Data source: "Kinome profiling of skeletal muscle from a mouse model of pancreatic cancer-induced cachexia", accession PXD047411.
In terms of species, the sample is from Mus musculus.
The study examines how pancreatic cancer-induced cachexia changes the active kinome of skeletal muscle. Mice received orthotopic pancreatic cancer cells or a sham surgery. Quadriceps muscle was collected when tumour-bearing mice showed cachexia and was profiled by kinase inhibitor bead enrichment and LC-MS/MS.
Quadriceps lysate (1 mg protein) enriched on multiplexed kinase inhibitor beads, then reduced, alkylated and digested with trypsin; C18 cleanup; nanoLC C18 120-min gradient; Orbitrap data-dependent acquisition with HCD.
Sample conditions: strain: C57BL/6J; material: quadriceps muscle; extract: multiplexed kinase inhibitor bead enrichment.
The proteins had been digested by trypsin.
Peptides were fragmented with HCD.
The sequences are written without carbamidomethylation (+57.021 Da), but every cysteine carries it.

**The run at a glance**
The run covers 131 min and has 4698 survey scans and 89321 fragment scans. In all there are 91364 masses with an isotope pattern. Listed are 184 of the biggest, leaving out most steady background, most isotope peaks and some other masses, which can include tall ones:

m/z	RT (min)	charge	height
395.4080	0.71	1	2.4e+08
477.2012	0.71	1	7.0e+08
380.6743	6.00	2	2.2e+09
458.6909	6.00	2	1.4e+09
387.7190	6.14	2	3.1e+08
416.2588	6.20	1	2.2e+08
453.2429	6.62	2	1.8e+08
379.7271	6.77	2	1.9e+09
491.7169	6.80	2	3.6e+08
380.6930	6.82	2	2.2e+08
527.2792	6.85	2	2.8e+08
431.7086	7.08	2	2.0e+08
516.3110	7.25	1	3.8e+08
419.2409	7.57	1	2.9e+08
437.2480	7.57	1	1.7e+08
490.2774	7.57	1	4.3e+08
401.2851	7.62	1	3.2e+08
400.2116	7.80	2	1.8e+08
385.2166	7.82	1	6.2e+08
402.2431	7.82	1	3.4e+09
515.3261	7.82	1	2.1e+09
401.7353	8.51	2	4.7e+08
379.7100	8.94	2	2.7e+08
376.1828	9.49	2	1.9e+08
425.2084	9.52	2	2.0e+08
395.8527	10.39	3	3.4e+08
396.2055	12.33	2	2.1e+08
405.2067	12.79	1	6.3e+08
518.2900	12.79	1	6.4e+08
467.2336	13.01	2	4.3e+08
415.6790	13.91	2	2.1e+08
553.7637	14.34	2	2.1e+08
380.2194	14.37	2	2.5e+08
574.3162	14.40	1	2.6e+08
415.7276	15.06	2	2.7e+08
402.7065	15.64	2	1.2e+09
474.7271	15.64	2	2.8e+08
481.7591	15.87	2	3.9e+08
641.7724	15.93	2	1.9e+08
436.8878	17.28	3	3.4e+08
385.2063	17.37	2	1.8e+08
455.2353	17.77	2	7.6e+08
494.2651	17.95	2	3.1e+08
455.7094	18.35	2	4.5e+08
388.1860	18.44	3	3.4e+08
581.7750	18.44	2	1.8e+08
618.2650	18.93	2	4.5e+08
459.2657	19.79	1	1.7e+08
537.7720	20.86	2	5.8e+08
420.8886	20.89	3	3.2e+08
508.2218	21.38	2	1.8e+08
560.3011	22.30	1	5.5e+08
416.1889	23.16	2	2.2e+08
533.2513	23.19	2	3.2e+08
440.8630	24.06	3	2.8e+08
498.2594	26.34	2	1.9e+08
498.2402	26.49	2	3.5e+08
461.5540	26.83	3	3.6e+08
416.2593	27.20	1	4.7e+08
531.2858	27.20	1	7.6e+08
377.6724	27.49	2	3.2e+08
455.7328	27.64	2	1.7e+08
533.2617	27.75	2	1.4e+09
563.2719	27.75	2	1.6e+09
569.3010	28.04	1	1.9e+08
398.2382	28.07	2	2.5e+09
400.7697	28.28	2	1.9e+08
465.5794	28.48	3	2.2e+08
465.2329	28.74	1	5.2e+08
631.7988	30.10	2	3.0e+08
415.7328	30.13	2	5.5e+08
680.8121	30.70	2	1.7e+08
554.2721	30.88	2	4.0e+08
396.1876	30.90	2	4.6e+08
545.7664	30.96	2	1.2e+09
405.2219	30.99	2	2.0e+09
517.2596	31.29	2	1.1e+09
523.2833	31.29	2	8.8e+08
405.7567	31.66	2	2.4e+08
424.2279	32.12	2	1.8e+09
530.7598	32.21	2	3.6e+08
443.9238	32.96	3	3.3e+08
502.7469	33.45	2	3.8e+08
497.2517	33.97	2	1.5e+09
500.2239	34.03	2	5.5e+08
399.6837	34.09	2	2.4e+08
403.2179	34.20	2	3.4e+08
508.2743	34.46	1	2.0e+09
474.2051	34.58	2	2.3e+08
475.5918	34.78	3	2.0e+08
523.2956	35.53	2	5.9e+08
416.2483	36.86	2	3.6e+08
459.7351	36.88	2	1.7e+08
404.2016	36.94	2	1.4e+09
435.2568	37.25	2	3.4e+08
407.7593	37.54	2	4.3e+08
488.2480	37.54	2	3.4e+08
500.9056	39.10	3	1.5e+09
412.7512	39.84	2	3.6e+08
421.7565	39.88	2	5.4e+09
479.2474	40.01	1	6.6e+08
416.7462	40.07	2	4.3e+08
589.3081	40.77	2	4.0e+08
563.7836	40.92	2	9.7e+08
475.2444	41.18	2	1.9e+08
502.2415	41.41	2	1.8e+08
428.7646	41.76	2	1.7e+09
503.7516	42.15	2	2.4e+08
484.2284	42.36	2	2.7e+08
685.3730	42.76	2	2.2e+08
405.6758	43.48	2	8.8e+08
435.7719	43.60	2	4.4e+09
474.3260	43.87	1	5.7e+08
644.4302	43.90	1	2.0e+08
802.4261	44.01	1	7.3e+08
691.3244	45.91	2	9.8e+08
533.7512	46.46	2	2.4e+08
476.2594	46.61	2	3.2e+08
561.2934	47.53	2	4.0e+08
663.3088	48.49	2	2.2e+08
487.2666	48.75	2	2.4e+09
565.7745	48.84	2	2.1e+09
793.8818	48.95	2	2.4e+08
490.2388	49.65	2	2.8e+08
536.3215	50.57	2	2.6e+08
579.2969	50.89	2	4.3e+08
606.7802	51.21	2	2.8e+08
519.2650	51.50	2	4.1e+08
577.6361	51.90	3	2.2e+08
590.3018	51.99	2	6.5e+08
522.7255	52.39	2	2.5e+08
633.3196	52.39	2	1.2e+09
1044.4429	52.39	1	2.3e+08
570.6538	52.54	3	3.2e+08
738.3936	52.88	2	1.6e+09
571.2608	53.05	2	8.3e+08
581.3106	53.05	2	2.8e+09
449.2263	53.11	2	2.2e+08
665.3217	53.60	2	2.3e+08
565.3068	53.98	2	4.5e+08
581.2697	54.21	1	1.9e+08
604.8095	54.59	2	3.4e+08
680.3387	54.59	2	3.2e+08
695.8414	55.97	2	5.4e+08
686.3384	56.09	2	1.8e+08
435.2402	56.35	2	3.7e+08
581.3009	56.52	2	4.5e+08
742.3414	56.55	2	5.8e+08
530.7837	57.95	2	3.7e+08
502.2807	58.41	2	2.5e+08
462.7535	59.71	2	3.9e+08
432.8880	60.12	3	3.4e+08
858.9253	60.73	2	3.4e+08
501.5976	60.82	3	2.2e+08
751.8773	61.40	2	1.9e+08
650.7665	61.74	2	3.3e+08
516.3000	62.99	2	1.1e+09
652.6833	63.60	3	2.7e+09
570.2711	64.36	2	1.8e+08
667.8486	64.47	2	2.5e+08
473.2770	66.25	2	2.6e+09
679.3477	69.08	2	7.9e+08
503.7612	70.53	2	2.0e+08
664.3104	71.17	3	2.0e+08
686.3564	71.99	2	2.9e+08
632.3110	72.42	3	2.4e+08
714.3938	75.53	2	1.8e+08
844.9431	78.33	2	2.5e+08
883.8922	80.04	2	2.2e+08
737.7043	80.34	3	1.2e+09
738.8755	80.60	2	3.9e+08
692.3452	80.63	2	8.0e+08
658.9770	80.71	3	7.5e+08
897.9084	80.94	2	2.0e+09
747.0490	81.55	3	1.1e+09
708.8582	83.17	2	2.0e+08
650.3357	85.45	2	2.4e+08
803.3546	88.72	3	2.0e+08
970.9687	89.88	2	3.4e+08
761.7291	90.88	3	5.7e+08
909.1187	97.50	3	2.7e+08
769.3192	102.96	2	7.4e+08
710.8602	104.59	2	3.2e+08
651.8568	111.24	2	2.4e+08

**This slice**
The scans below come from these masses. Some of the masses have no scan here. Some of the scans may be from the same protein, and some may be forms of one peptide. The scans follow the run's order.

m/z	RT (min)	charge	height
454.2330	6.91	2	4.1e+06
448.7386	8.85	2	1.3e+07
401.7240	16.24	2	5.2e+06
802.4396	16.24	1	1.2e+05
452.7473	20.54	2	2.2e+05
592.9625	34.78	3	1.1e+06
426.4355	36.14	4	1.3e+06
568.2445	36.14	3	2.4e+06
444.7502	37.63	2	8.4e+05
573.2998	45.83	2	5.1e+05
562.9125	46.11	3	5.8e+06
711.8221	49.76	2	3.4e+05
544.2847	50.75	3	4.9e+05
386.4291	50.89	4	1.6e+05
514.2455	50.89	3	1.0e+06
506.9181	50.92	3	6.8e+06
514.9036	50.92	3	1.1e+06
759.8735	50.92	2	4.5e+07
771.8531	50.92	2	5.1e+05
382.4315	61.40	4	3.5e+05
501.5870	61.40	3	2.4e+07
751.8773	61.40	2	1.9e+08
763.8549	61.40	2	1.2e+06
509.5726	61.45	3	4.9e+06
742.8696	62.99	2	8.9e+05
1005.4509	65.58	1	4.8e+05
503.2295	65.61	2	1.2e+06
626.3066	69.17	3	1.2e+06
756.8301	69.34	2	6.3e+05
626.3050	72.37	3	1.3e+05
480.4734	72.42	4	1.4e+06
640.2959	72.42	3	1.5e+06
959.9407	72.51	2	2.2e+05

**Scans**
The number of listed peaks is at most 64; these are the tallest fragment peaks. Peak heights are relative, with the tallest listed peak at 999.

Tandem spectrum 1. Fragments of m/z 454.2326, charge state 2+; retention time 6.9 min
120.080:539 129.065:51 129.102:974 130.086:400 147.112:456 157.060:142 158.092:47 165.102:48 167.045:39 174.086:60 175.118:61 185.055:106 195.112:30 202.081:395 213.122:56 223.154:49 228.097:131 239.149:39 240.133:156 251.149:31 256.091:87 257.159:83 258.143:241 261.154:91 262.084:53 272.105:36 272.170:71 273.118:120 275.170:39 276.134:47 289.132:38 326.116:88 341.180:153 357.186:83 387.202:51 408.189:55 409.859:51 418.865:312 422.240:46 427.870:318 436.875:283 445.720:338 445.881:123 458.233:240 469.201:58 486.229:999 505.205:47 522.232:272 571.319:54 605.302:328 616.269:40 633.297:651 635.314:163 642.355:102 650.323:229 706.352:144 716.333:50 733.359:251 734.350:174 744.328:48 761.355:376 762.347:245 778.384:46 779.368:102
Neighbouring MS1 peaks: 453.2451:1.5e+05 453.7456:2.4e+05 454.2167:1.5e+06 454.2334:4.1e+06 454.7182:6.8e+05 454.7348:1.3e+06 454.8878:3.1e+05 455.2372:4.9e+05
Match: REAEFQK (0.98)
Explained peaks:
m/z 486.23: b4
m/z 129.10: y1-H2O
m/z 633.30: b5
m/z 120.08: imm F
m/z 147.11: y1
m/z 130.09: y1-NH3
m/z 761.36: b6
m/z 445.72: precursor-NH3++
m/z 605.30: a5
m/z 733.36: a6
m/z 258.14: y2-NH3
m/z 458.23: a4
m/z 357.19: b3
m/z 257.16: y2-H2O
m/z 469.20: b4-NH3
m/z 744.33: b6-NH3
m/z 276.13: FQ internal
m/z 422.24: y3
m/z 616.27: b5-NH3
m/z 275.17: y2

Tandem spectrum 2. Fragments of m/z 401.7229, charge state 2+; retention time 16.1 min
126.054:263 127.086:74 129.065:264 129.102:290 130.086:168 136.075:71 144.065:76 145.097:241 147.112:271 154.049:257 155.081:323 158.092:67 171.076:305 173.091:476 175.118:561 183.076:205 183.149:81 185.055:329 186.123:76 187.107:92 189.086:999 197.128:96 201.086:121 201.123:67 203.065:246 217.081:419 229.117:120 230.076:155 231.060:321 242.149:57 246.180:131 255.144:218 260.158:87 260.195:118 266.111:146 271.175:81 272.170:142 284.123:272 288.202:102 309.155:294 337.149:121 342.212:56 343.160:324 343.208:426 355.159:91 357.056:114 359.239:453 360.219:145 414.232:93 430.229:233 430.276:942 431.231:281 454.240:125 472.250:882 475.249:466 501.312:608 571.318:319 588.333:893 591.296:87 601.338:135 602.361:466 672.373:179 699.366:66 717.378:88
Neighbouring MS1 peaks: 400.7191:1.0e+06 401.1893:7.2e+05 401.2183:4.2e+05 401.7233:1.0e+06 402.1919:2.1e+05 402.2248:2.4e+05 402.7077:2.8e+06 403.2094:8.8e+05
Match: EATAAALR (0.99)
Explained peaks:
m/z 430.28: y4
m/z 501.31: y5
m/z 175.12: y1
m/z 173.09: a2
m/z 602.36: y6
m/z 359.24: y3
m/z 284.12: b3-H2O
m/z 183.08: b2-H2O
m/z 201.09: b2
m/z 288.20: y2
m/z 355.16: b4-H2O
m/z 271.18: y2-NH3
m/z 158.09: y1-NH3
m/z 342.21: y3-NH3

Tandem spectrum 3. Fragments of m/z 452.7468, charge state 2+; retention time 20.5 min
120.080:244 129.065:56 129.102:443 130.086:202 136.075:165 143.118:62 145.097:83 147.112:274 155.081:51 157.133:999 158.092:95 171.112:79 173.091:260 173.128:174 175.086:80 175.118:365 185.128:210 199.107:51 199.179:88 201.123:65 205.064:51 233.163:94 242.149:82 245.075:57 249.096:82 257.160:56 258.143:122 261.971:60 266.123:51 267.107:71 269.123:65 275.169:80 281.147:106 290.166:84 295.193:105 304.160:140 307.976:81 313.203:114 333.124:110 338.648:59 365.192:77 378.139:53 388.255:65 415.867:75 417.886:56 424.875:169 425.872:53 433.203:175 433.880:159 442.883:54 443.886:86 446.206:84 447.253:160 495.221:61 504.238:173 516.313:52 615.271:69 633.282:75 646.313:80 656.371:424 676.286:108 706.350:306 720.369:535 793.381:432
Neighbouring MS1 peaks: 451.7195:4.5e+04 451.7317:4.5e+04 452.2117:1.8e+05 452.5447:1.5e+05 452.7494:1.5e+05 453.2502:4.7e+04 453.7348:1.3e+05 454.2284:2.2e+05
Match: ALGM[Oxidation]QLQK (0.99)
Explained peaks:
m/z 157.13: a2
m/z 720.37: y6
m/z 129.10: y1-H2O
m/z 656.37: y6-CH4SO
m/z 147.11: y1
m/z 185.13: b2
m/z 130.09: y1-NH3
m/z 258.14: y2-NH3
m/z 333.12: GM[Oxidation]Q internal
m/z 446.21: LGM[Oxidation]Q internal
m/z 242.15: b3
m/z 275.17: y2
m/z 388.26: y3
m/z 257.16: y2-H2O
m/z 516.31: y4

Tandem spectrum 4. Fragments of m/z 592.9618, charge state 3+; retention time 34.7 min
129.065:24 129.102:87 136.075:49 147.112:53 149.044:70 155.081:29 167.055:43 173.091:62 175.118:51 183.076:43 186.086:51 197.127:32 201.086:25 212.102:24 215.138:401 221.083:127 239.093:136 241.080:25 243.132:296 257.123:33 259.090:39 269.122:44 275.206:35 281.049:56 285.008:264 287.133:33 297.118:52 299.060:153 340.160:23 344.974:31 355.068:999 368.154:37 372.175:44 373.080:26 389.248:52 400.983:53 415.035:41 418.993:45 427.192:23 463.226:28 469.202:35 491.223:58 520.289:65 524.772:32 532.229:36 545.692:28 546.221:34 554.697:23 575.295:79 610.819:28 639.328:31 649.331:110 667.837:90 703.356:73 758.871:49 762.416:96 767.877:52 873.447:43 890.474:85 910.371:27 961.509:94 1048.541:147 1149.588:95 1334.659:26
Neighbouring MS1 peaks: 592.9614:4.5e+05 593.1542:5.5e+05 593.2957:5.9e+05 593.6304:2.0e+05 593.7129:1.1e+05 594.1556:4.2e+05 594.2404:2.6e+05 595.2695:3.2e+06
Match: LEEAGGATSAQIEMNKK (0.99)
Explained peaks:
m/z 215.14: a2
m/z 243.13: b2
m/z 1048.54: y9
m/z 649.33: y5
m/z 762.42: y6
m/z 1149.59: y10
m/z 961.51: y8
m/z 667.84: y13++
m/z 129.10: y1-H2O
m/z 890.47: y7
m/z 575.30: y10++
m/z 703.36: y14++
m/z 520.29: y4
m/z 173.09: AT internal
m/z 147.11: y1
m/z 767.88: y15++
m/z 389.25: y3
m/z 186.09: AGG internal
m/z 758.87: y15-H2O++
m/z 372.18: b3
m/z 269.12: SAQ-H2O internal
m/z 873.45: y7-NH3
m/z 183.08: EA-H2O internal
m/z 259.09: EE internal
m/z 275.21: y2
m/z 287.13: SAQ internal
m/z 257.12: AGGA internal
m/z 524.77: y9++
m/z 639.33: y12++
m/z 155.08: AT-H2O internal
m/z 610.82: y11++
m/z 1334.66: y13
m/z 201.09: EA internal
m/z 241.08: EE-H2O internal
m/z 129.07: AG internal

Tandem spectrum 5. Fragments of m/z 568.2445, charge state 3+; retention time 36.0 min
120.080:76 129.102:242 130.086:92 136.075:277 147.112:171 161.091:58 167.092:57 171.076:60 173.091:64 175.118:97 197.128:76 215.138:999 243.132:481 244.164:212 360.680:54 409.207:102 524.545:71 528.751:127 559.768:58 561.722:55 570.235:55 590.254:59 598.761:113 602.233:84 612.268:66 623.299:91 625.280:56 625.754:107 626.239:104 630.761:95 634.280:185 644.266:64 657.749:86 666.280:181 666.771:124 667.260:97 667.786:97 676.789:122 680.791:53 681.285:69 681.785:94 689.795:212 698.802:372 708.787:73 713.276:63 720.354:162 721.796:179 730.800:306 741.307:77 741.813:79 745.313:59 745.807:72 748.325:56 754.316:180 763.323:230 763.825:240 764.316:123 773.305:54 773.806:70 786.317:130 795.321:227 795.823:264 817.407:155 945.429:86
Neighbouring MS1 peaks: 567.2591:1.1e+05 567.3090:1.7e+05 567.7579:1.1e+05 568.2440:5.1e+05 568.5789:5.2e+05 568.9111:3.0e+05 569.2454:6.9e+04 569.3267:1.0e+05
Match: LEEAGGATSAQIEM[Oxidation]NK with a calcium ion in place of two protons (+37.947 Da); the site is not settled (0.40)
Explained peaks:
m/z 215.14: a2
m/z 243.13: b2
m/z 698.80: y14-CH4SO++
m/z 730.80: y14++
m/z 795.82: y15++ 13C
m/z 129.10: y1-H2O
m/z 763.83: y15-CH4SO++ 13C
m/z 763.32: y15-CH4SO++
m/z 795.32: y15++
m/z 634.28: y13-CH4SO++
m/z 666.28: y13++
m/z 721.80: y14-H2O++
m/z 147.11: y1
m/z 786.32: y15-H2O++
m/z 598.76: y12-CH4SO++
m/z 630.76: y12++
m/z 130.09: y1-NH3

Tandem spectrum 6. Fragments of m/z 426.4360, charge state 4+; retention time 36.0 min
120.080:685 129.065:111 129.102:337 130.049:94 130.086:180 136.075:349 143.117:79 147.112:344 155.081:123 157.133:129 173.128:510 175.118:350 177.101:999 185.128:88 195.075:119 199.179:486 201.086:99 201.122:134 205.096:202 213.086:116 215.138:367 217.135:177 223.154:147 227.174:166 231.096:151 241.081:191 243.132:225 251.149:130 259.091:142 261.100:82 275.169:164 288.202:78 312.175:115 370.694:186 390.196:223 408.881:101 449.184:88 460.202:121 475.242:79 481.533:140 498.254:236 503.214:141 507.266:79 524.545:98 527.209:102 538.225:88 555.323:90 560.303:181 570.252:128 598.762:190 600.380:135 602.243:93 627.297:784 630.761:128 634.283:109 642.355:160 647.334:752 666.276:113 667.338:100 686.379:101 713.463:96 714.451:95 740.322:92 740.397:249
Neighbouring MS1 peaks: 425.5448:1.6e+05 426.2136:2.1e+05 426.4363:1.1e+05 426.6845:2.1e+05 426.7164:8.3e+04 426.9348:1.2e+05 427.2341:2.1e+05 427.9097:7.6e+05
Match: LEEAGGATSAQIEM[Oxidation]NK and a calcium ion in place of two protons (+37.947 Da), position not fixed by the fragments (0.40)
Explained peaks:
m/z 215.14: a2
m/z 147.11: y1
m/z 129.10: y1-H2O
m/z 243.13: b2
m/z 598.76: y12-CH4SO++
m/z 130.09: y1-NH3
m/z 570.25: y11-CH4SO++
m/z 630.76: y12++
m/z 666.28: y13++
m/z 634.28: y13-CH4SO++
m/z 602.24: y11++
m/z 538.23: y9++

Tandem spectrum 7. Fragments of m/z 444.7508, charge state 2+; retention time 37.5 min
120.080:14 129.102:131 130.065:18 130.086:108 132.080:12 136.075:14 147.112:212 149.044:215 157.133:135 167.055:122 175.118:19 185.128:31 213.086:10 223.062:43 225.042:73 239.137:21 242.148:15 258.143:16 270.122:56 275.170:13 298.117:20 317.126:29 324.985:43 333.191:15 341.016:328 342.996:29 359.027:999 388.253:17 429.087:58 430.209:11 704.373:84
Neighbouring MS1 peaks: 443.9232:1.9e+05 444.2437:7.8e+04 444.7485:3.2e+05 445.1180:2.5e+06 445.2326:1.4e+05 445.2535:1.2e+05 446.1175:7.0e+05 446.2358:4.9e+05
Against scan 3, this peptide measures about 15.99 Da lighter. The peaks in common include that scan's b2, b3, y1, y2 and y3. Shifted by that mass: scan 3's y6 to 704.37.
Match: ALGMQLQK (0.99)
Explained peaks:
m/z 147.11: y1
m/z 157.13: a2
m/z 129.10: y1-H2O
m/z 130.09: y1-NH3
m/z 704.37: y6
m/z 185.13: b2
m/z 317.13: GMQ internal
m/z 388.25: y3
m/z 258.14: y2-NH3
m/z 242.15: b3
m/z 275.17: y2
m/z 430.21: LGMQ internal

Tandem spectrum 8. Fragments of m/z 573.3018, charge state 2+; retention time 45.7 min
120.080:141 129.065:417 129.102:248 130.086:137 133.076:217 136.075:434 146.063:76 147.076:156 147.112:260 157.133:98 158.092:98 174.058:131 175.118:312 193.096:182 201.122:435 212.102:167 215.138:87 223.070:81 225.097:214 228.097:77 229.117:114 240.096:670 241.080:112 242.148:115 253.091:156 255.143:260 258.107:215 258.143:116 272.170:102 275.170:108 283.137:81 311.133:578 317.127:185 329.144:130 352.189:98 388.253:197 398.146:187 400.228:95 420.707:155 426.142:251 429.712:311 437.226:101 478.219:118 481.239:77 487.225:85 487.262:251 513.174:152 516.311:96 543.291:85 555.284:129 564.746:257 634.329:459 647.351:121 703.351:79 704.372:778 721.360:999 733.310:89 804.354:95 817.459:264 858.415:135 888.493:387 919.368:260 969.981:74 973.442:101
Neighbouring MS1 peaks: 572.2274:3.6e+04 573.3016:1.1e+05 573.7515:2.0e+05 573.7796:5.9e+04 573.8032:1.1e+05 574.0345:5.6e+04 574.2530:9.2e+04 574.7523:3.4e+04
Against scan 7, the neutral mass is about 257.10 Da heavier. The peaks in common include scan 7's y1, y2, y3 and y6.
Match: EQALGMQLQK (0.99)
Explained peaks:
m/z 704.37: y6
m/z 240.10: b2-H2O
m/z 311.13: b3-H2O
m/z 888.49: y8
m/z 817.46: y7
m/z 147.11: y1
m/z 129.10: y1-H2O
m/z 258.11: b2
m/z 388.25: y3
m/z 317.13: GMQ internal
m/z 130.09: y1-NH3
m/z 329.14: b3
m/z 647.35: y5
m/z 258.14: y2-NH3
m/z 242.15: ALG internal
m/z 241.08: b2-NH3
m/z 275.17: y2
m/z 516.31: y4
m/z 481.24: b5-H2O

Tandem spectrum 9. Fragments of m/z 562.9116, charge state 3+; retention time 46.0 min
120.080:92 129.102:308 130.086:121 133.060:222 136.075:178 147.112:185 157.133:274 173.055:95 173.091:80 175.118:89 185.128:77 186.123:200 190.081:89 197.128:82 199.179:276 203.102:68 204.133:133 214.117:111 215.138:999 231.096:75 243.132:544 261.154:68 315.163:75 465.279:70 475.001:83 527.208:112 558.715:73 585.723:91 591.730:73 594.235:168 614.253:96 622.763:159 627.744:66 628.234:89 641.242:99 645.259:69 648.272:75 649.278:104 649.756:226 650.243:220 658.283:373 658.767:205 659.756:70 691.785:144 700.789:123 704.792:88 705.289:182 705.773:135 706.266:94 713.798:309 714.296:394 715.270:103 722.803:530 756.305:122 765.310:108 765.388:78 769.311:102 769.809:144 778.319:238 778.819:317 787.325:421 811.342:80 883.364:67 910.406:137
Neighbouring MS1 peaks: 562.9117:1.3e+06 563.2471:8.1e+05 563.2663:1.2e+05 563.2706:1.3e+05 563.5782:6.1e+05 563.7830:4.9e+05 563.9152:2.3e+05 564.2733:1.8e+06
Match: LEEAGGATSAQIEMNK with a calcium ion in place of two protons (+37.947 Da); the site is not settled (0.40)
Explained peaks:
m/z 215.14: a2
m/z 243.13: b2
m/z 722.80: y14++
m/z 787.33: y15++
m/z 714.30: y14-NH3++
m/z 658.28: y13++
m/z 778.82: y15-H2O++ 13C
m/z 713.80: y14-H2O++
m/z 129.10: y1-H2O
m/z 778.32: y15-H2O++
m/z 147.11: y1
m/z 622.76: y12++
m/z 130.09: y1-NH3
m/z 649.28: y13-H2O++
m/z 614.25: y12-NH3++
m/z 173.09: AT internal
m/z 261.15: y2

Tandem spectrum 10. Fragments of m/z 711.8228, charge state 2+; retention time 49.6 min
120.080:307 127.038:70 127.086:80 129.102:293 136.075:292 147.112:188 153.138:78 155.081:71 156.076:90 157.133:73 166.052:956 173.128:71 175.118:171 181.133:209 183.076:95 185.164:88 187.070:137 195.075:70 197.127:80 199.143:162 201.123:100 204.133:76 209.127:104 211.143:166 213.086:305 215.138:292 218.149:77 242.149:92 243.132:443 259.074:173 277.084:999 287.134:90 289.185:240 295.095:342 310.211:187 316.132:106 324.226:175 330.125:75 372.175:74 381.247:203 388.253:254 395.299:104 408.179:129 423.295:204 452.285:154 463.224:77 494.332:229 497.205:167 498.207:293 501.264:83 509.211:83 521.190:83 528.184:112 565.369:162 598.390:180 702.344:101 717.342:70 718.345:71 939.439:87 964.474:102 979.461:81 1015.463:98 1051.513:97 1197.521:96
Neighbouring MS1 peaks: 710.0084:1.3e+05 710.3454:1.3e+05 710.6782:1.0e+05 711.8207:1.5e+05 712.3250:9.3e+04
Compared with scan 4, this peptide measures about 354.23 Da lighter. Shared peaks include scan 4's b2 and b3. Shifted by that mass: that scan's y4 to 166.05 (y1 here), y5 to 295.10 (y2 here), y6 to 408.18 (y3 here).
Match: LEEAGGATSAQIEM[Oxidation] (0.75)
Explained peaks:
m/z 277.08: y2-H2O
m/z 166.05: y1
m/z 243.13: b2
m/z 295.10: y2
m/z 215.14: a2
m/z 408.18: y3
m/z 1015.46: b11
m/z 287.13: SAQ internal
m/z 372.18: b3

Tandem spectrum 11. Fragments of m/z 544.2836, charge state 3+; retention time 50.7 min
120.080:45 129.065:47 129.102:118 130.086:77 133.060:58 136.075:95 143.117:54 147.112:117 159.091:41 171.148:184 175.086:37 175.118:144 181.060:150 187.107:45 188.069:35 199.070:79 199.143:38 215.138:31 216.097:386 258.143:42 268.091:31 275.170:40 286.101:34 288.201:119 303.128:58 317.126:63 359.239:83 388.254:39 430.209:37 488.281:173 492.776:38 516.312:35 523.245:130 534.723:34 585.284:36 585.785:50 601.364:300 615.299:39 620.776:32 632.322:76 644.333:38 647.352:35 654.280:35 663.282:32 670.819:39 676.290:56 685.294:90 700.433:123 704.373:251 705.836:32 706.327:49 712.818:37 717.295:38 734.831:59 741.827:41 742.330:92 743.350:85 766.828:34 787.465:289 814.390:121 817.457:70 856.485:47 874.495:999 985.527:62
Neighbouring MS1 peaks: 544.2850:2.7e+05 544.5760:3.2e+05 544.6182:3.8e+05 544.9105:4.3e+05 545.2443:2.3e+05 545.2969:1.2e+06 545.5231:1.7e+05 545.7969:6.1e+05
Compared with scan 8, the neutral mass is about 485.24 Da heavier. Shared peaks include that scan's y1, y2, y3, y4, y5, y6 and y7. Shifted by that mass: that scan's b2 to 743.35 (b6 here), b3 to 814.39 (b7 here).
Match: KIEDEQALGMQLQK (0.99)
Explained peaks:
m/z 704.37: y6
m/z 814.39: b7
m/z 129.10: y1-H2O
m/z 147.11: y1
m/z 743.35: b6
m/z 130.09: y1-NH3
m/z 817.46: y7
m/z 258.14: y2-NH3
m/z 275.17: y2
m/z 388.25: y3
m/z 615.30: b5
m/z 516.31: y4
m/z 647.35: y5

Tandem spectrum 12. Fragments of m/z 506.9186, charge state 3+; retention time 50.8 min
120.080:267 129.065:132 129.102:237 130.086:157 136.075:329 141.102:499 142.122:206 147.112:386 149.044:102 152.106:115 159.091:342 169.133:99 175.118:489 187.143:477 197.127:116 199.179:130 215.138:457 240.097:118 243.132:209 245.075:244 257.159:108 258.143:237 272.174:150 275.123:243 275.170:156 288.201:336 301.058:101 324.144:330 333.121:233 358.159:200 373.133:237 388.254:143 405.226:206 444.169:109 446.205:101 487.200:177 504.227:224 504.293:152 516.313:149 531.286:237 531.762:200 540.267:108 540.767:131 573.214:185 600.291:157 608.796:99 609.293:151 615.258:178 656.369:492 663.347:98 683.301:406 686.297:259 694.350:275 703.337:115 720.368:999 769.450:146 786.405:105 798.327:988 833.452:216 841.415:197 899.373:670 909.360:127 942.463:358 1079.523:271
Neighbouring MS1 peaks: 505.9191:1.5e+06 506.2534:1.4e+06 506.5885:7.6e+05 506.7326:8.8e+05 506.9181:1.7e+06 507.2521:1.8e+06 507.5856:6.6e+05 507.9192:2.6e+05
Against scan 3, the neutral mass is about 614.25 Da heavier. The peaks in common include that scan's y1, y2, y3, y4 and y6.
Match: IEDEQALGM[Oxidation]QLQK (0.99)
Explained peaks:
m/z 720.37: y6
m/z 656.37: y6-CH4SO
m/z 215.14: a2
m/z 147.11: y1
m/z 686.30: b6
m/z 373.13: DEQ internal
m/z 129.10: y1-H2O
m/z 258.14: y2-NH3
m/z 333.12: GM[Oxidation]Q internal
m/z 833.45: y7
m/z 243.13: b2
m/z 358.16: b3
m/z 615.26: b5
m/z 487.20: b4
m/z 130.09: y1-NH3
m/z 275.17: y2
m/z 516.31: y4
m/z 769.45: y7-CH4SO
m/z 388.25: y3
m/z 703.34: y12++
m/z 444.17: DEQA internal
m/z 257.16: y2-H2O
m/z 446.21: LGM[Oxidation]Q internal
m/z 663.35: y5

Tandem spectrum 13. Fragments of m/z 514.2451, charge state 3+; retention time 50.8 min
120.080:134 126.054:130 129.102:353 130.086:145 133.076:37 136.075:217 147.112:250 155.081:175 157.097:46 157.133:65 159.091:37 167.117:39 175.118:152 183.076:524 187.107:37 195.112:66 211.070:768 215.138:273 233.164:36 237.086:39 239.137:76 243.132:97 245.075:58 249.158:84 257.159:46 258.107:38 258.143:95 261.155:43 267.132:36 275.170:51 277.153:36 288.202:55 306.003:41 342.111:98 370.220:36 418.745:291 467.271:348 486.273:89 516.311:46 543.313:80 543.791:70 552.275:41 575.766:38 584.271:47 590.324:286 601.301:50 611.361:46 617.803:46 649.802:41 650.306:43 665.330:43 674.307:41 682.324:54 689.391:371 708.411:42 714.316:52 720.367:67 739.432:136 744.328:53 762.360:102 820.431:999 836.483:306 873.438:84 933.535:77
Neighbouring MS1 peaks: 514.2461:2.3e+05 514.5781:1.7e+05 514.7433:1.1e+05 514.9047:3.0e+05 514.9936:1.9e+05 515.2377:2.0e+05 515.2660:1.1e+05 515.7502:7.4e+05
Match: IEDEQALGM[Oxidation]QLQK and a sodium ion in place of a proton (+21.982 Da), position not fixed by the fragments (0.40)
Explained peaks:
m/z 129.10: y1-H2O
m/z 215.14: a2
m/z 147.11: y1
m/z 130.09: y1-NH3
m/z 243.13: b2
m/z 258.14: y2-NH3
m/z 720.37: y6
m/z 682.32: y12-CH4SO++
m/z 714.32: y12++
m/z 275.17: y2
m/z 617.80: y11-CH4SO++
m/z 257.16: y2-H2O
m/z 516.31: y4
m/z 650.31: y11++ 13C
m/z 649.80: y11++

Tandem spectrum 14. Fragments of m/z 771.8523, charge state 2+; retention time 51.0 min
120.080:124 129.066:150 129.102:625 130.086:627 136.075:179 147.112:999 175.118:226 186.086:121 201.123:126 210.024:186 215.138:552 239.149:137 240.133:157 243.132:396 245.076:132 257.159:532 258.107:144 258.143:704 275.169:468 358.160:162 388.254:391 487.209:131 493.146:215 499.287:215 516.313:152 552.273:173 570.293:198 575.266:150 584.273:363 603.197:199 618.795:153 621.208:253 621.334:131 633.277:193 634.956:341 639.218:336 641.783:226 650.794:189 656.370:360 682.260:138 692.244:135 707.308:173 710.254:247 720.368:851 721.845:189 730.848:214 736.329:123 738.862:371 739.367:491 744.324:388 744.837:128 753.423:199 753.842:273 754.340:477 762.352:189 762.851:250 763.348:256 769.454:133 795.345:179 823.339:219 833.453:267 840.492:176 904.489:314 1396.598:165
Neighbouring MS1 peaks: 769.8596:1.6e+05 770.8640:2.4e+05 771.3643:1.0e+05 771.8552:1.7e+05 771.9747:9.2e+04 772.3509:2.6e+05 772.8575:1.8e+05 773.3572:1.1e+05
Against scan 12, this peptide measures about 23.96 Da heavier. Shared peaks include scan 12's b2, b3, y1, y2, y3, y4, y6 and y7. Shifted by that mass: scan 12's b5 to 639.22, b6 to 710.25.
Match: IEDEQALGM[Oxidation]QLQK + an aluminium ion in place of three protons (+23.958 Da) (site open) (0.90)
Explained peaks:
m/z 147.11: y1
m/z 720.37: y6
m/z 258.14: y2-NH3
m/z 130.09: y1-NH3
m/z 129.10: y1-H2O
m/z 215.14: a2
m/z 257.16: y2-H2O
m/z 275.17: y2
m/z 243.13: b2
m/z 388.25: y3
m/z 584.27: y10-H2O++
m/z 656.37: y6-CH4SO
m/z 639.22: b5
m/z 904.49: y8
m/z 833.45: y7
m/z 763.35: precursor-NH3++
m/z 621.21: b5-H2O
m/z 762.85: precursor-H2O++
m/z 710.25: b6
m/z 641.78: y11-H2O++
m/z 823.34: b7
m/z 499.29: y4-NH3
m/z 493.15: b4-H2O
m/z 650.79: y11++
m/z 795.35: a7
m/z 840.49: y8-CH4SO
m/z 1396.60: b12
m/z 358.16: b3
m/z 618.80: y11-CH4SO++
m/z 516.31: y4
m/z 682.26: a6
m/z 692.24: b6-H2O
m/z 769.45: y7-CH4SO
m/z 245.08: ED internal

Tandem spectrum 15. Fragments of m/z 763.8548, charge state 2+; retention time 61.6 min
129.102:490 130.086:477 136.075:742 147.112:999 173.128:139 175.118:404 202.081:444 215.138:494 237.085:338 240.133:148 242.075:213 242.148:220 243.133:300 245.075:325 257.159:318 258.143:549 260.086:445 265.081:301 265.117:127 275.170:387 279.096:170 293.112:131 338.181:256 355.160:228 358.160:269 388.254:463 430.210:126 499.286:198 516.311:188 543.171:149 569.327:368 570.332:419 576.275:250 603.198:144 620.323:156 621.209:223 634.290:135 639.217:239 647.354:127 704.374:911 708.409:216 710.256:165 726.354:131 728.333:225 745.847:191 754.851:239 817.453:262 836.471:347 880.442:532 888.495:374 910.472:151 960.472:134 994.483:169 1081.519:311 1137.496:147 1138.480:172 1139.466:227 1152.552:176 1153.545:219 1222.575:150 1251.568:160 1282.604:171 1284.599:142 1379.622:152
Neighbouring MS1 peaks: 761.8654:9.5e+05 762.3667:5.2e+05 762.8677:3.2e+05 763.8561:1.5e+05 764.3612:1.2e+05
Relative to scan 14, the neutral mass is about 16.00 Da lighter. The peaks in common include that scan's b2, b3, b5, b6, y1, y2, y3 and y4. Moved by the same mass: scan 14's y6 to 704.37, y7 to 817.45, y8 to 888.50.
Match: IEDEQALGMQLQK and an aluminium ion in place of three protons (+23.958 Da), position not fixed by the fragments (0.90)
Explained peaks:
m/z 147.11: y1
m/z 704.37: y6
m/z 258.14: y2-NH3
m/z 215.14: a2
m/z 129.10: y1-H2O
m/z 130.09: y1-NH3
m/z 388.25: y3
m/z 275.17: y2
m/z 888.50: y8
m/z 245.08: ED internal
m/z 257.16: y2-H2O
m/z 243.13: b2
m/z 358.16: b3
m/z 817.45: y7
m/z 576.28: y10-H2O++
m/z 754.85: precursor-H2O++
m/z 639.22: b5
m/z 1139.47: b10
m/z 621.21: b5-H2O
m/z 242.15: QL internal
m/z 499.29: y4-NH3
m/z 516.31: y4
m/z 710.26: b6
m/z 647.35: y5
m/z 430.21: LGMQ internal

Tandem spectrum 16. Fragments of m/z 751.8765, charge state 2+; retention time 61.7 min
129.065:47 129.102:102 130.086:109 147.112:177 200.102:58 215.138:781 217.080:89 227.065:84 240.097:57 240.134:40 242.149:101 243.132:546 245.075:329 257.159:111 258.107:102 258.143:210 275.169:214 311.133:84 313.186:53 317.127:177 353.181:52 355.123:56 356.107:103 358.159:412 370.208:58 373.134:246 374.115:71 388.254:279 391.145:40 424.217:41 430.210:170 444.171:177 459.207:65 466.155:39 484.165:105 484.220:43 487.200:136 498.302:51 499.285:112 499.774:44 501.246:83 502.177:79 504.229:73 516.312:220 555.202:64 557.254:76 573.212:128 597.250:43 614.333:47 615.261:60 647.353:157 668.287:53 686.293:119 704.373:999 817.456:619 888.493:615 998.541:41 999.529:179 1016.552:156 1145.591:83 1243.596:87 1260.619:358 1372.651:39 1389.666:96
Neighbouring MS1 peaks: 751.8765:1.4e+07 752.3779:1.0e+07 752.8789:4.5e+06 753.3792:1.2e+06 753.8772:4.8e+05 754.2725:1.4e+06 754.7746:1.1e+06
Compared with scan 12, the neutral mass is about 16.00 Da lighter. Shared peaks include that scan's b3, b4, b5, b6, y1, y2, y3 and y4. Shifted by that mass: that scan's y5 to 647.35, y6 to 704.37, y7 to 817.46.
Match: IEDEQALGMQLQK (0.99)
Explained peaks:
m/z 704.37: y6
m/z 215.14: a2
m/z 817.46: y7
m/z 888.49: y8
m/z 243.13: b2
m/z 358.16: b3
m/z 1260.62: y11
m/z 245.08: ED internal
m/z 388.25: y3
m/z 373.13: DEQ internal
m/z 516.31: y4
m/z 275.17: y2
m/z 258.14: y2-NH3
m/z 999.53: y9-NH3
m/z 147.11: y1
m/z 444.17: DEQA internal
m/z 317.13: GMQ internal
m/z 430.21: LGMQ internal
m/z 647.35: y5
m/z 1016.55: y9
m/z 487.20: b4
m/z 686.29: b6
m/z 499.29: y4-NH3
m/z 257.16: y2-H2O
m/z 130.09: y1-NH3
m/z 356.11: EDE-H2O internal
m/z 129.10: y1-H2O
m/z 258.11: EQ internal
m/z 242.15: QL internal
m/z 1389.67: y12
m/z 217.08: ED-CO internal
m/z 1243.60: y11-NH3
m/z 227.07: ED-H2O internal
m/z 1145.59: y10
m/z 501.25: MQLQ internal
m/z 502.18: EDEQ internal
m/z 374.12: EDE internal
m/z 459.21: a4
m/z 615.26: b5
m/z 370.21: QLQ internal
m/z 200.10: QA internal
m/z 240.10: EQ-H2O internal
m/z 355.12: DEQ-H2O internal
m/z 668.29: b6-H2O
m/z 313.19: QAL internal
m/z 498.30: y4-H2O
m/z 597.25: b5-H2O

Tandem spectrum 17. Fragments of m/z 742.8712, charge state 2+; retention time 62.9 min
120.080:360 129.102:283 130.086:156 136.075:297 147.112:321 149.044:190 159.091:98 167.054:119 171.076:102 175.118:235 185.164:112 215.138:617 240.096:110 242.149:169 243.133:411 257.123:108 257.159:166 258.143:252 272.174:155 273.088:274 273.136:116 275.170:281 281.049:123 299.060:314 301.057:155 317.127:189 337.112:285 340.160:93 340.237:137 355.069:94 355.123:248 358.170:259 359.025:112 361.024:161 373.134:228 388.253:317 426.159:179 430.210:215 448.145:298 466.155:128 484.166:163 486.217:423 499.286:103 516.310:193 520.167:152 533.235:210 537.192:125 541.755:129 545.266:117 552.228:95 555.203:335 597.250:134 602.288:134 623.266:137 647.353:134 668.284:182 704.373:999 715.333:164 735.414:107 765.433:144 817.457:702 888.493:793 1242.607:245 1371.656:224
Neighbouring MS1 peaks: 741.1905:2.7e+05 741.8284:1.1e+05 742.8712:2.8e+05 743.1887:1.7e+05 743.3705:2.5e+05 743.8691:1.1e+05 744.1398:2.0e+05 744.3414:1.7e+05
Compared with scan 16, this peptide measures about 18.01 Da lighter. The peaks in common include that scan's y1, y2, y3, y4, y5, y6, y7 and y8. Moved by the same mass: that scan's b5 to 597.25, b6 to 668.28, y11 to 1242.61, y12 to 1371.66.
Match: IED[Dehydrated]EQALGMQLQK (0.70); or IEDE[Dehydrated]QALGMQLQK (0.20)
Explained peaks under the best match:
m/z 704.37: y6
m/z 888.49: y8
m/z 817.46: y7
m/z 215.14: a2
m/z 243.13: b2
m/z 147.11: y1
m/z 388.25: y3
m/z 337.11: D[Dehydrated]EQ-H2O internal
m/z 129.10: y1-H2O
m/z 275.17: y2
m/z 258.14: y2-NH3
m/z 355.12: D[Dehydrated]EQ internal
m/z 1242.61: y11
m/z 1371.66: y12
m/z 430.21: LGMQ internal
m/z 516.31: y4
m/z 317.13: GMQ internal
m/z 668.28: b6
m/z 426.16: D[Dehydrated]EQA internal
m/z 242.15: QL internal
m/z 257.16: y2-H2O
m/z 484.17: ED[Dehydrated]EQ internal
m/z 130.09: y1-NH3
m/z 647.35: y5
m/z 597.25: b5
m/z 499.29: y4-NH3

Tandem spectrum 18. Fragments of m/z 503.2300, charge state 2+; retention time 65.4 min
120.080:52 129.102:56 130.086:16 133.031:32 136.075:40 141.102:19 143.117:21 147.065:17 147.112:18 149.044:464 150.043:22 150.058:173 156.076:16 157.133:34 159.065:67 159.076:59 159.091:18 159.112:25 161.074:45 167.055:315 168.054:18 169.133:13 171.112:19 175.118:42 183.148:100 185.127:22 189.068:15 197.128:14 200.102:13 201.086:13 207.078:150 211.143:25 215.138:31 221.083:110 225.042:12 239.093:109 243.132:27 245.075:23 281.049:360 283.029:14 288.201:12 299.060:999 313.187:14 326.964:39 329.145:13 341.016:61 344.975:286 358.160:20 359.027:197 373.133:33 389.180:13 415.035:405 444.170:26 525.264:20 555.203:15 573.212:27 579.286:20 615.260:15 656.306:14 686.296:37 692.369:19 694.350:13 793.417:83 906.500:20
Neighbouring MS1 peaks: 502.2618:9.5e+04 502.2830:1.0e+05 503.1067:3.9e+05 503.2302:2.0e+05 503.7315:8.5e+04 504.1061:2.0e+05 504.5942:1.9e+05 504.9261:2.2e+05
Against scan 16, the neutral mass is about 497.29 Da lighter. Recurring here: scan 16's b2, b3, b5 and b6. Shifted by that mass: that scan's y5 to 150.06 (y1 here), y6 to 207.08 (y2 here).
Match: IEDEQALGM (0.85)
Explained peaks:
m/z 150.06: y1
m/z 207.08: y2
m/z 686.30: b6
m/z 215.14: a2
m/z 243.13: b2
m/z 358.16: b3
m/z 189.07: y2-H2O
m/z 615.26: b5

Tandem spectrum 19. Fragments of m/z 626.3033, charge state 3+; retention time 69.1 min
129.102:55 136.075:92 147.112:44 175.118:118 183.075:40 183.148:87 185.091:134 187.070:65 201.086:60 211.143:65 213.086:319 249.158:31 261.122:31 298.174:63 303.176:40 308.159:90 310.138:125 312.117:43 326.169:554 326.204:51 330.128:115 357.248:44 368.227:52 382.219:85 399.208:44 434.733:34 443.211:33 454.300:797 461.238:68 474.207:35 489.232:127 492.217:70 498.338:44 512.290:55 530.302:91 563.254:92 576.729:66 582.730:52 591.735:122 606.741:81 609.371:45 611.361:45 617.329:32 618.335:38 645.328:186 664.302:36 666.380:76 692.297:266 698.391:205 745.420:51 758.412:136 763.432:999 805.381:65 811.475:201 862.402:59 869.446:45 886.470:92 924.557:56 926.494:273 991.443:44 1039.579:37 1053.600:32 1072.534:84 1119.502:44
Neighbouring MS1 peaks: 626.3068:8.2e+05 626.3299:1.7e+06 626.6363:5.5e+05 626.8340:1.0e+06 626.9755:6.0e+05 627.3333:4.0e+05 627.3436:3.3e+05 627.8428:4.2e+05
Match: HAD[Dehydrated]SVAELGEQIDNLQR (0.65); or HADS[Dehydrated]VAELGEQIDNLQR (0.20)
Explained peaks under the best match:
m/z 692.30: b7
m/z 645.33: y5
m/z 758.41: y6
m/z 175.12: y1
m/z 563.25: b6
m/z 886.47: y7
m/z 530.30: y4
m/z 1072.53: y9
m/z 492.22: b5
m/z 805.38: b8
m/z 862.40: b9
m/z 512.29: y4-H2O
m/z 869.45: y7-NH3
m/z 991.44: b10
m/z 1119.50: b11
m/z 303.18: y2
m/z 664.30: a7
m/z 474.21: b5-H2O
m/z 434.73: y7-H2O++

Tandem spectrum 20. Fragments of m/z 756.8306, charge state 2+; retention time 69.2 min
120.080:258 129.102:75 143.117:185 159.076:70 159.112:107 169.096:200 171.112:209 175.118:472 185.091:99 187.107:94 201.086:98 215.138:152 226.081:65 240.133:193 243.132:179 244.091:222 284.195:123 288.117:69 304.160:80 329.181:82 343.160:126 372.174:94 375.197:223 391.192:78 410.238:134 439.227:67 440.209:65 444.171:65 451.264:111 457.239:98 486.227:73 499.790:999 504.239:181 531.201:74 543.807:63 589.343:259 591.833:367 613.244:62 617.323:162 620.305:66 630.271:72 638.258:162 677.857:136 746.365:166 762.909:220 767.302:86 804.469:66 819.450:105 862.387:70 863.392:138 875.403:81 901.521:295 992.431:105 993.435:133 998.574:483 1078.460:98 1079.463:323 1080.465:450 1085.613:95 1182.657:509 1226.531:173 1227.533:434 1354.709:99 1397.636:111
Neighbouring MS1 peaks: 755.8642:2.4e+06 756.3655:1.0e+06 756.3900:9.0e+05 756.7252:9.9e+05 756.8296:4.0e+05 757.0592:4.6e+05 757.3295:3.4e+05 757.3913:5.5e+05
Match: IEELEEEIEAER with an aluminium ion in place of three protons (+23.958 Da); the site is not settled (0.45); or IEELEEELEAER and an aluminium ion in place of three protons (+23.958 Da), position not fixed by the fragments (0.45)
Explained peaks under the best match:
m/z 175.12: y1
m/z 375.20: y3
m/z 504.24: y4
m/z 243.13: b2
m/z 746.37: y6
m/z 638.26: b5
m/z 617.32: y5
m/z 215.14: a2
m/z 372.17: b3
m/z 767.30: b6
m/z 875.40: y7
m/z 304.16: y2
m/z 486.23: y4-H2O

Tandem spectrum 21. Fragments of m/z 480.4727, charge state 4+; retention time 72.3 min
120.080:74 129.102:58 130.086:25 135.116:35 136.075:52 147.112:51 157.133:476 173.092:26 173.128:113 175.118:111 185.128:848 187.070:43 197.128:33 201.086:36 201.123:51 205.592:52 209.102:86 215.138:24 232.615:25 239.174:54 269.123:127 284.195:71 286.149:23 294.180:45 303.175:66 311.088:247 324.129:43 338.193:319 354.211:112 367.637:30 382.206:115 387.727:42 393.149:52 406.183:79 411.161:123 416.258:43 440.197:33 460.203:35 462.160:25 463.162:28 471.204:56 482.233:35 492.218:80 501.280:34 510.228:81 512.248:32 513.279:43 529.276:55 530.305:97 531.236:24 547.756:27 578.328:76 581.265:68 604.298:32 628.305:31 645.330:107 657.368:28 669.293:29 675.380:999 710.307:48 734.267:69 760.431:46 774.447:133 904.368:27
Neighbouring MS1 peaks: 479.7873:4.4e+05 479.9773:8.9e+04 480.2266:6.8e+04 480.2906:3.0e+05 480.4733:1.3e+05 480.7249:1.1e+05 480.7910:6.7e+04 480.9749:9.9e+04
Match: HADSVAELGEQIDNLQR + an aluminium ion in place of three protons (+23.958 Da) (site open) (0.90)
Explained peaks:
m/z 411.16: b4
m/z 175.12: y1
m/z 645.33: y5
m/z 530.31: y4
m/z 209.10: b2
m/z 510.23: b5
m/z 492.22: b5-H2O
m/z 734.27: b7
m/z 581.27: b6
m/z 303.18: y2
m/z 393.15: b4-H2O
m/z 416.26: y3
m/z 513.28: y4-NH3
m/z 324.13: b3
m/z 482.23: a5
m/z 628.31: y5-NH3
m/z 367.64: b7++
m/z 904.37: b9
m/z 286.15: y2-NH3

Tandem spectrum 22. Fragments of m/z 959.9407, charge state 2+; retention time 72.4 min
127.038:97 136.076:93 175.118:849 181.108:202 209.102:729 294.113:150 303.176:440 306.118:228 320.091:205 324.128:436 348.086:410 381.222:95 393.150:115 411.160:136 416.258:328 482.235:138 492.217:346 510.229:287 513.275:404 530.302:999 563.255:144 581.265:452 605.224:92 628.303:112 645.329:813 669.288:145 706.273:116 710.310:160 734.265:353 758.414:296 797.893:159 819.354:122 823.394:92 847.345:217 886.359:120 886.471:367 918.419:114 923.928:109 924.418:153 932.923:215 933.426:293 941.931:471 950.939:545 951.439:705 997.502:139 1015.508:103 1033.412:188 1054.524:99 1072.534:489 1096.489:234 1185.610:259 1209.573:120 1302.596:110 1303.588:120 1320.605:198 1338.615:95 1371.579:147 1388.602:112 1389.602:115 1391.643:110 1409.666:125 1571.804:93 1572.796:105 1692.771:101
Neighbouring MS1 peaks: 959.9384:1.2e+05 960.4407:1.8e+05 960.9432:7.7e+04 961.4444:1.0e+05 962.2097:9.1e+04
Same neutral mass as scan 21, at another charge and at about the same time. The peaks in common include scan 21's b5, b6, b7, y1, y2, y3, y4 and y5.
Match: HADSVAELGEQIDNLQR, carrying an aluminium ion in place of three protons (+23.958 Da) at an undetermined site (0.90)
Explained peaks:
m/z 530.30: y4
m/z 175.12: y1
m/z 645.33: y5
m/z 209.10: b2
m/z 951.44: precursor-H2O++ 13C
m/z 950.94: precursor-H2O++
m/z 1072.53: y9
m/z 581.27: b6
m/z 303.18: y2
m/z 324.13: b3
m/z 513.28: y4-NH3
m/z 886.47: y7
m/z 734.27: b7
m/z 492.22: b5-H2O
m/z 416.26: y3
m/z 758.41: y6
m/z 510.23: b5
m/z 1185.61: y10
m/z 306.12: b3-H2O
m/z 847.35: b8
m/z 181.11: a2
m/z 1320.61: y11-H2O
m/z 1033.41: b10
m/z 1371.58: b13-H2O
m/z 563.26: b6-H2O
m/z 997.50: y8-H2O
m/z 482.24: a5
m/z 411.16: b4
m/z 1409.67: y12
m/z 819.35: a8
m/z 886.36: b9-H2O
m/z 706.27: a7
m/z 393.15: b4-H2O
m/z 628.30: y5-NH3
m/z 1391.64: y12-H2O
m/z 1015.51: y8
m/z 1692.77: y15-H2O
m/z 1054.52: y9-H2O
m/z 1338.62: y11

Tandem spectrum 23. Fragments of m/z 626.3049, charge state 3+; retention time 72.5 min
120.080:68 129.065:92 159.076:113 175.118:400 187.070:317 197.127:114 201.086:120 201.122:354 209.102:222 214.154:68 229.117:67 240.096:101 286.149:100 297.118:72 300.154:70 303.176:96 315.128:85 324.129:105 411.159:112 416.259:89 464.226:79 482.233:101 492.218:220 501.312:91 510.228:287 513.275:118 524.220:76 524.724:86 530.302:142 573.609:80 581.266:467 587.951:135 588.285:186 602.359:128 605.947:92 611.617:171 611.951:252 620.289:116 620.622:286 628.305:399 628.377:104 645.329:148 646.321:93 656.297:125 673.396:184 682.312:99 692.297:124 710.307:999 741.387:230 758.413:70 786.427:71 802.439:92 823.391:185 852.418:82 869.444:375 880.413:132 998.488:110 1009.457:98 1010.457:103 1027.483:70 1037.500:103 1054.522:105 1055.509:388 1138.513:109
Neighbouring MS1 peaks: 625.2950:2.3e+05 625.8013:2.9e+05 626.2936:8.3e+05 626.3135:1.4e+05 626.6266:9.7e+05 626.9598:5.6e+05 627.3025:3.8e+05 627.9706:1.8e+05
Match: unknown

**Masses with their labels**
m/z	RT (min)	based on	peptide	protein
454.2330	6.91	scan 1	REAEFQK	Myh4 (or a close relative)
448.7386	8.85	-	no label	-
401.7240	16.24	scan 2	EATAAALR	Myh4 (or a close relative)
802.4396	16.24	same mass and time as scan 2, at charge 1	EATAAALR	Myh4 (or a close relative)
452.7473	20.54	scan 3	ALGM[Oxidation]QLQK	Myh4 (or a close relative)
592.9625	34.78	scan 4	LEEAGGATSAQIEMNKK	Myh4 (or a close relative)
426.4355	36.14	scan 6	LEEAGGATSAQIEM[Oxidation]NK with a calcium ion in place of two protons (+37.947 Da); the site is not settled (only a guess)	Myh4 (or a close relative), if the peptide is right
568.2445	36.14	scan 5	LEEAGGATSAQIEM[Oxidation]NK plus a calcium ion in place of two protons (+37.947 Da), site not determined (only a guess)	Myh4 (or a close relative), if the peptide is right
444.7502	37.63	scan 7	ALGMQLQK	Myh4 (or a close relative)
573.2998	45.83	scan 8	EQALGMQLQK	Myh4 (or a close relative)
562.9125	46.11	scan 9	LEEAGGATSAQIEMNK plus a calcium ion in place of two protons (+37.947 Da), site not determined (only a guess)	Myh4 (or a close relative), if the peptide is right
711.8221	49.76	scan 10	LEEAGGATSAQIEM[Oxidation] (uncertain)	Myh4 (or a close relative), if the peptide is right
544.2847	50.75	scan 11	KIEDEQALGMQLQK	Myh4 (or a close relative)
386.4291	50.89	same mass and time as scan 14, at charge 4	IEDEQALGM[Oxidation]QLQK, carrying an aluminium ion in place of three protons (+23.958 Da) at an undetermined site	Myh4 (or a close relative)
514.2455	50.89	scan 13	IEDEQALGM[Oxidation]QLQK and a sodium ion in place of a proton (+21.982 Da), position not fixed by the fragments (only a guess)	Myh4 (or a close relative), if the peptide is right
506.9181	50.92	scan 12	IEDEQALGM[Oxidation]QLQK	Myh4 (or a close relative)
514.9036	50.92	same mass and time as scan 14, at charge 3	IEDEQALGM[Oxidation]QLQK + an aluminium ion in place of three protons (+23.958 Da) (site open)	Myh4 (or a close relative)
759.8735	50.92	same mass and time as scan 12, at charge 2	IEDEQALGM[Oxidation]QLQK	Myh4 (or a close relative)
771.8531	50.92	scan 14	IEDEQALGM[Oxidation]QLQK plus an aluminium ion in place of three protons (+23.958 Da), site not determined	Myh4 (or a close relative)
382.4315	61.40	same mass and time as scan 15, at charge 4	IEDEQALGMQLQK plus an aluminium ion in place of three protons (+23.958 Da), site not determined	Myh4 (or a close relative)
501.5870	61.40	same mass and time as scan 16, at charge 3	IEDEQALGMQLQK	Myh4 (or a close relative)
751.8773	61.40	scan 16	IEDEQALGMQLQK	Myh4 (or a close relative)
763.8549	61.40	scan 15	IEDEQALGMQLQK with an aluminium ion in place of three protons (+23.958 Da); the site is not settled	Myh4 (or a close relative)
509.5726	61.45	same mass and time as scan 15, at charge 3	IEDEQALGMQLQK plus an aluminium ion in place of three protons (+23.958 Da), site not determined	Myh4 (or a close relative)
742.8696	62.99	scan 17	IED[Dehydrated]EQALGMQLQK (site uncertain)	Myh4 (or a close relative)
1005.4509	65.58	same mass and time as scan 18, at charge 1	IEDEQALGM	Myh4 (or a close relative)
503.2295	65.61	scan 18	IEDEQALGM	Myh4 (or a close relative)
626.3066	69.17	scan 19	HAD[Dehydrated]SVAELGEQIDNLQR (site uncertain)	Myh4 (or a close relative)
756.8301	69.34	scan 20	IEELEEEIEAER and an aluminium ion in place of three protons (+23.958 Da), position not fixed by the fragments (I or L uncertain)	Myh4 (or a close relative)
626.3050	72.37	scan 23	no label	-
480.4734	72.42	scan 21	HADSVAELGEQIDNLQR with an aluminium ion in place of three protons (+23.958 Da) (unlocalised)	Myh4 (or a close relative)
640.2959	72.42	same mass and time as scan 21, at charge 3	HADSVAELGEQIDNLQR with an aluminium ion in place of three protons (+23.958 Da); the site is not settled	Myh4 (or a close relative)
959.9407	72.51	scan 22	HADSVAELGEQIDNLQR, carrying an aluminium ion in place of three protons (+23.958 Da) at an undetermined site	Myh4 (or a close relative)

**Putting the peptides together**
- Scans 1, 2, 3, 4, 7, 8, 11, 12, 14, 15, 16, 17, 18, 19, 20, 21 and 22: 10 peptides of Myosin-4 (Myh4, Q5SX39). These scans cover residues 1097-1110, 1119-1130, 1154-1177, 1190-1197 and 1200-1216 of its 1939 residues. Each could also come from a close relative. Scans 5, 6, 9, 10 and 13 may belong here too.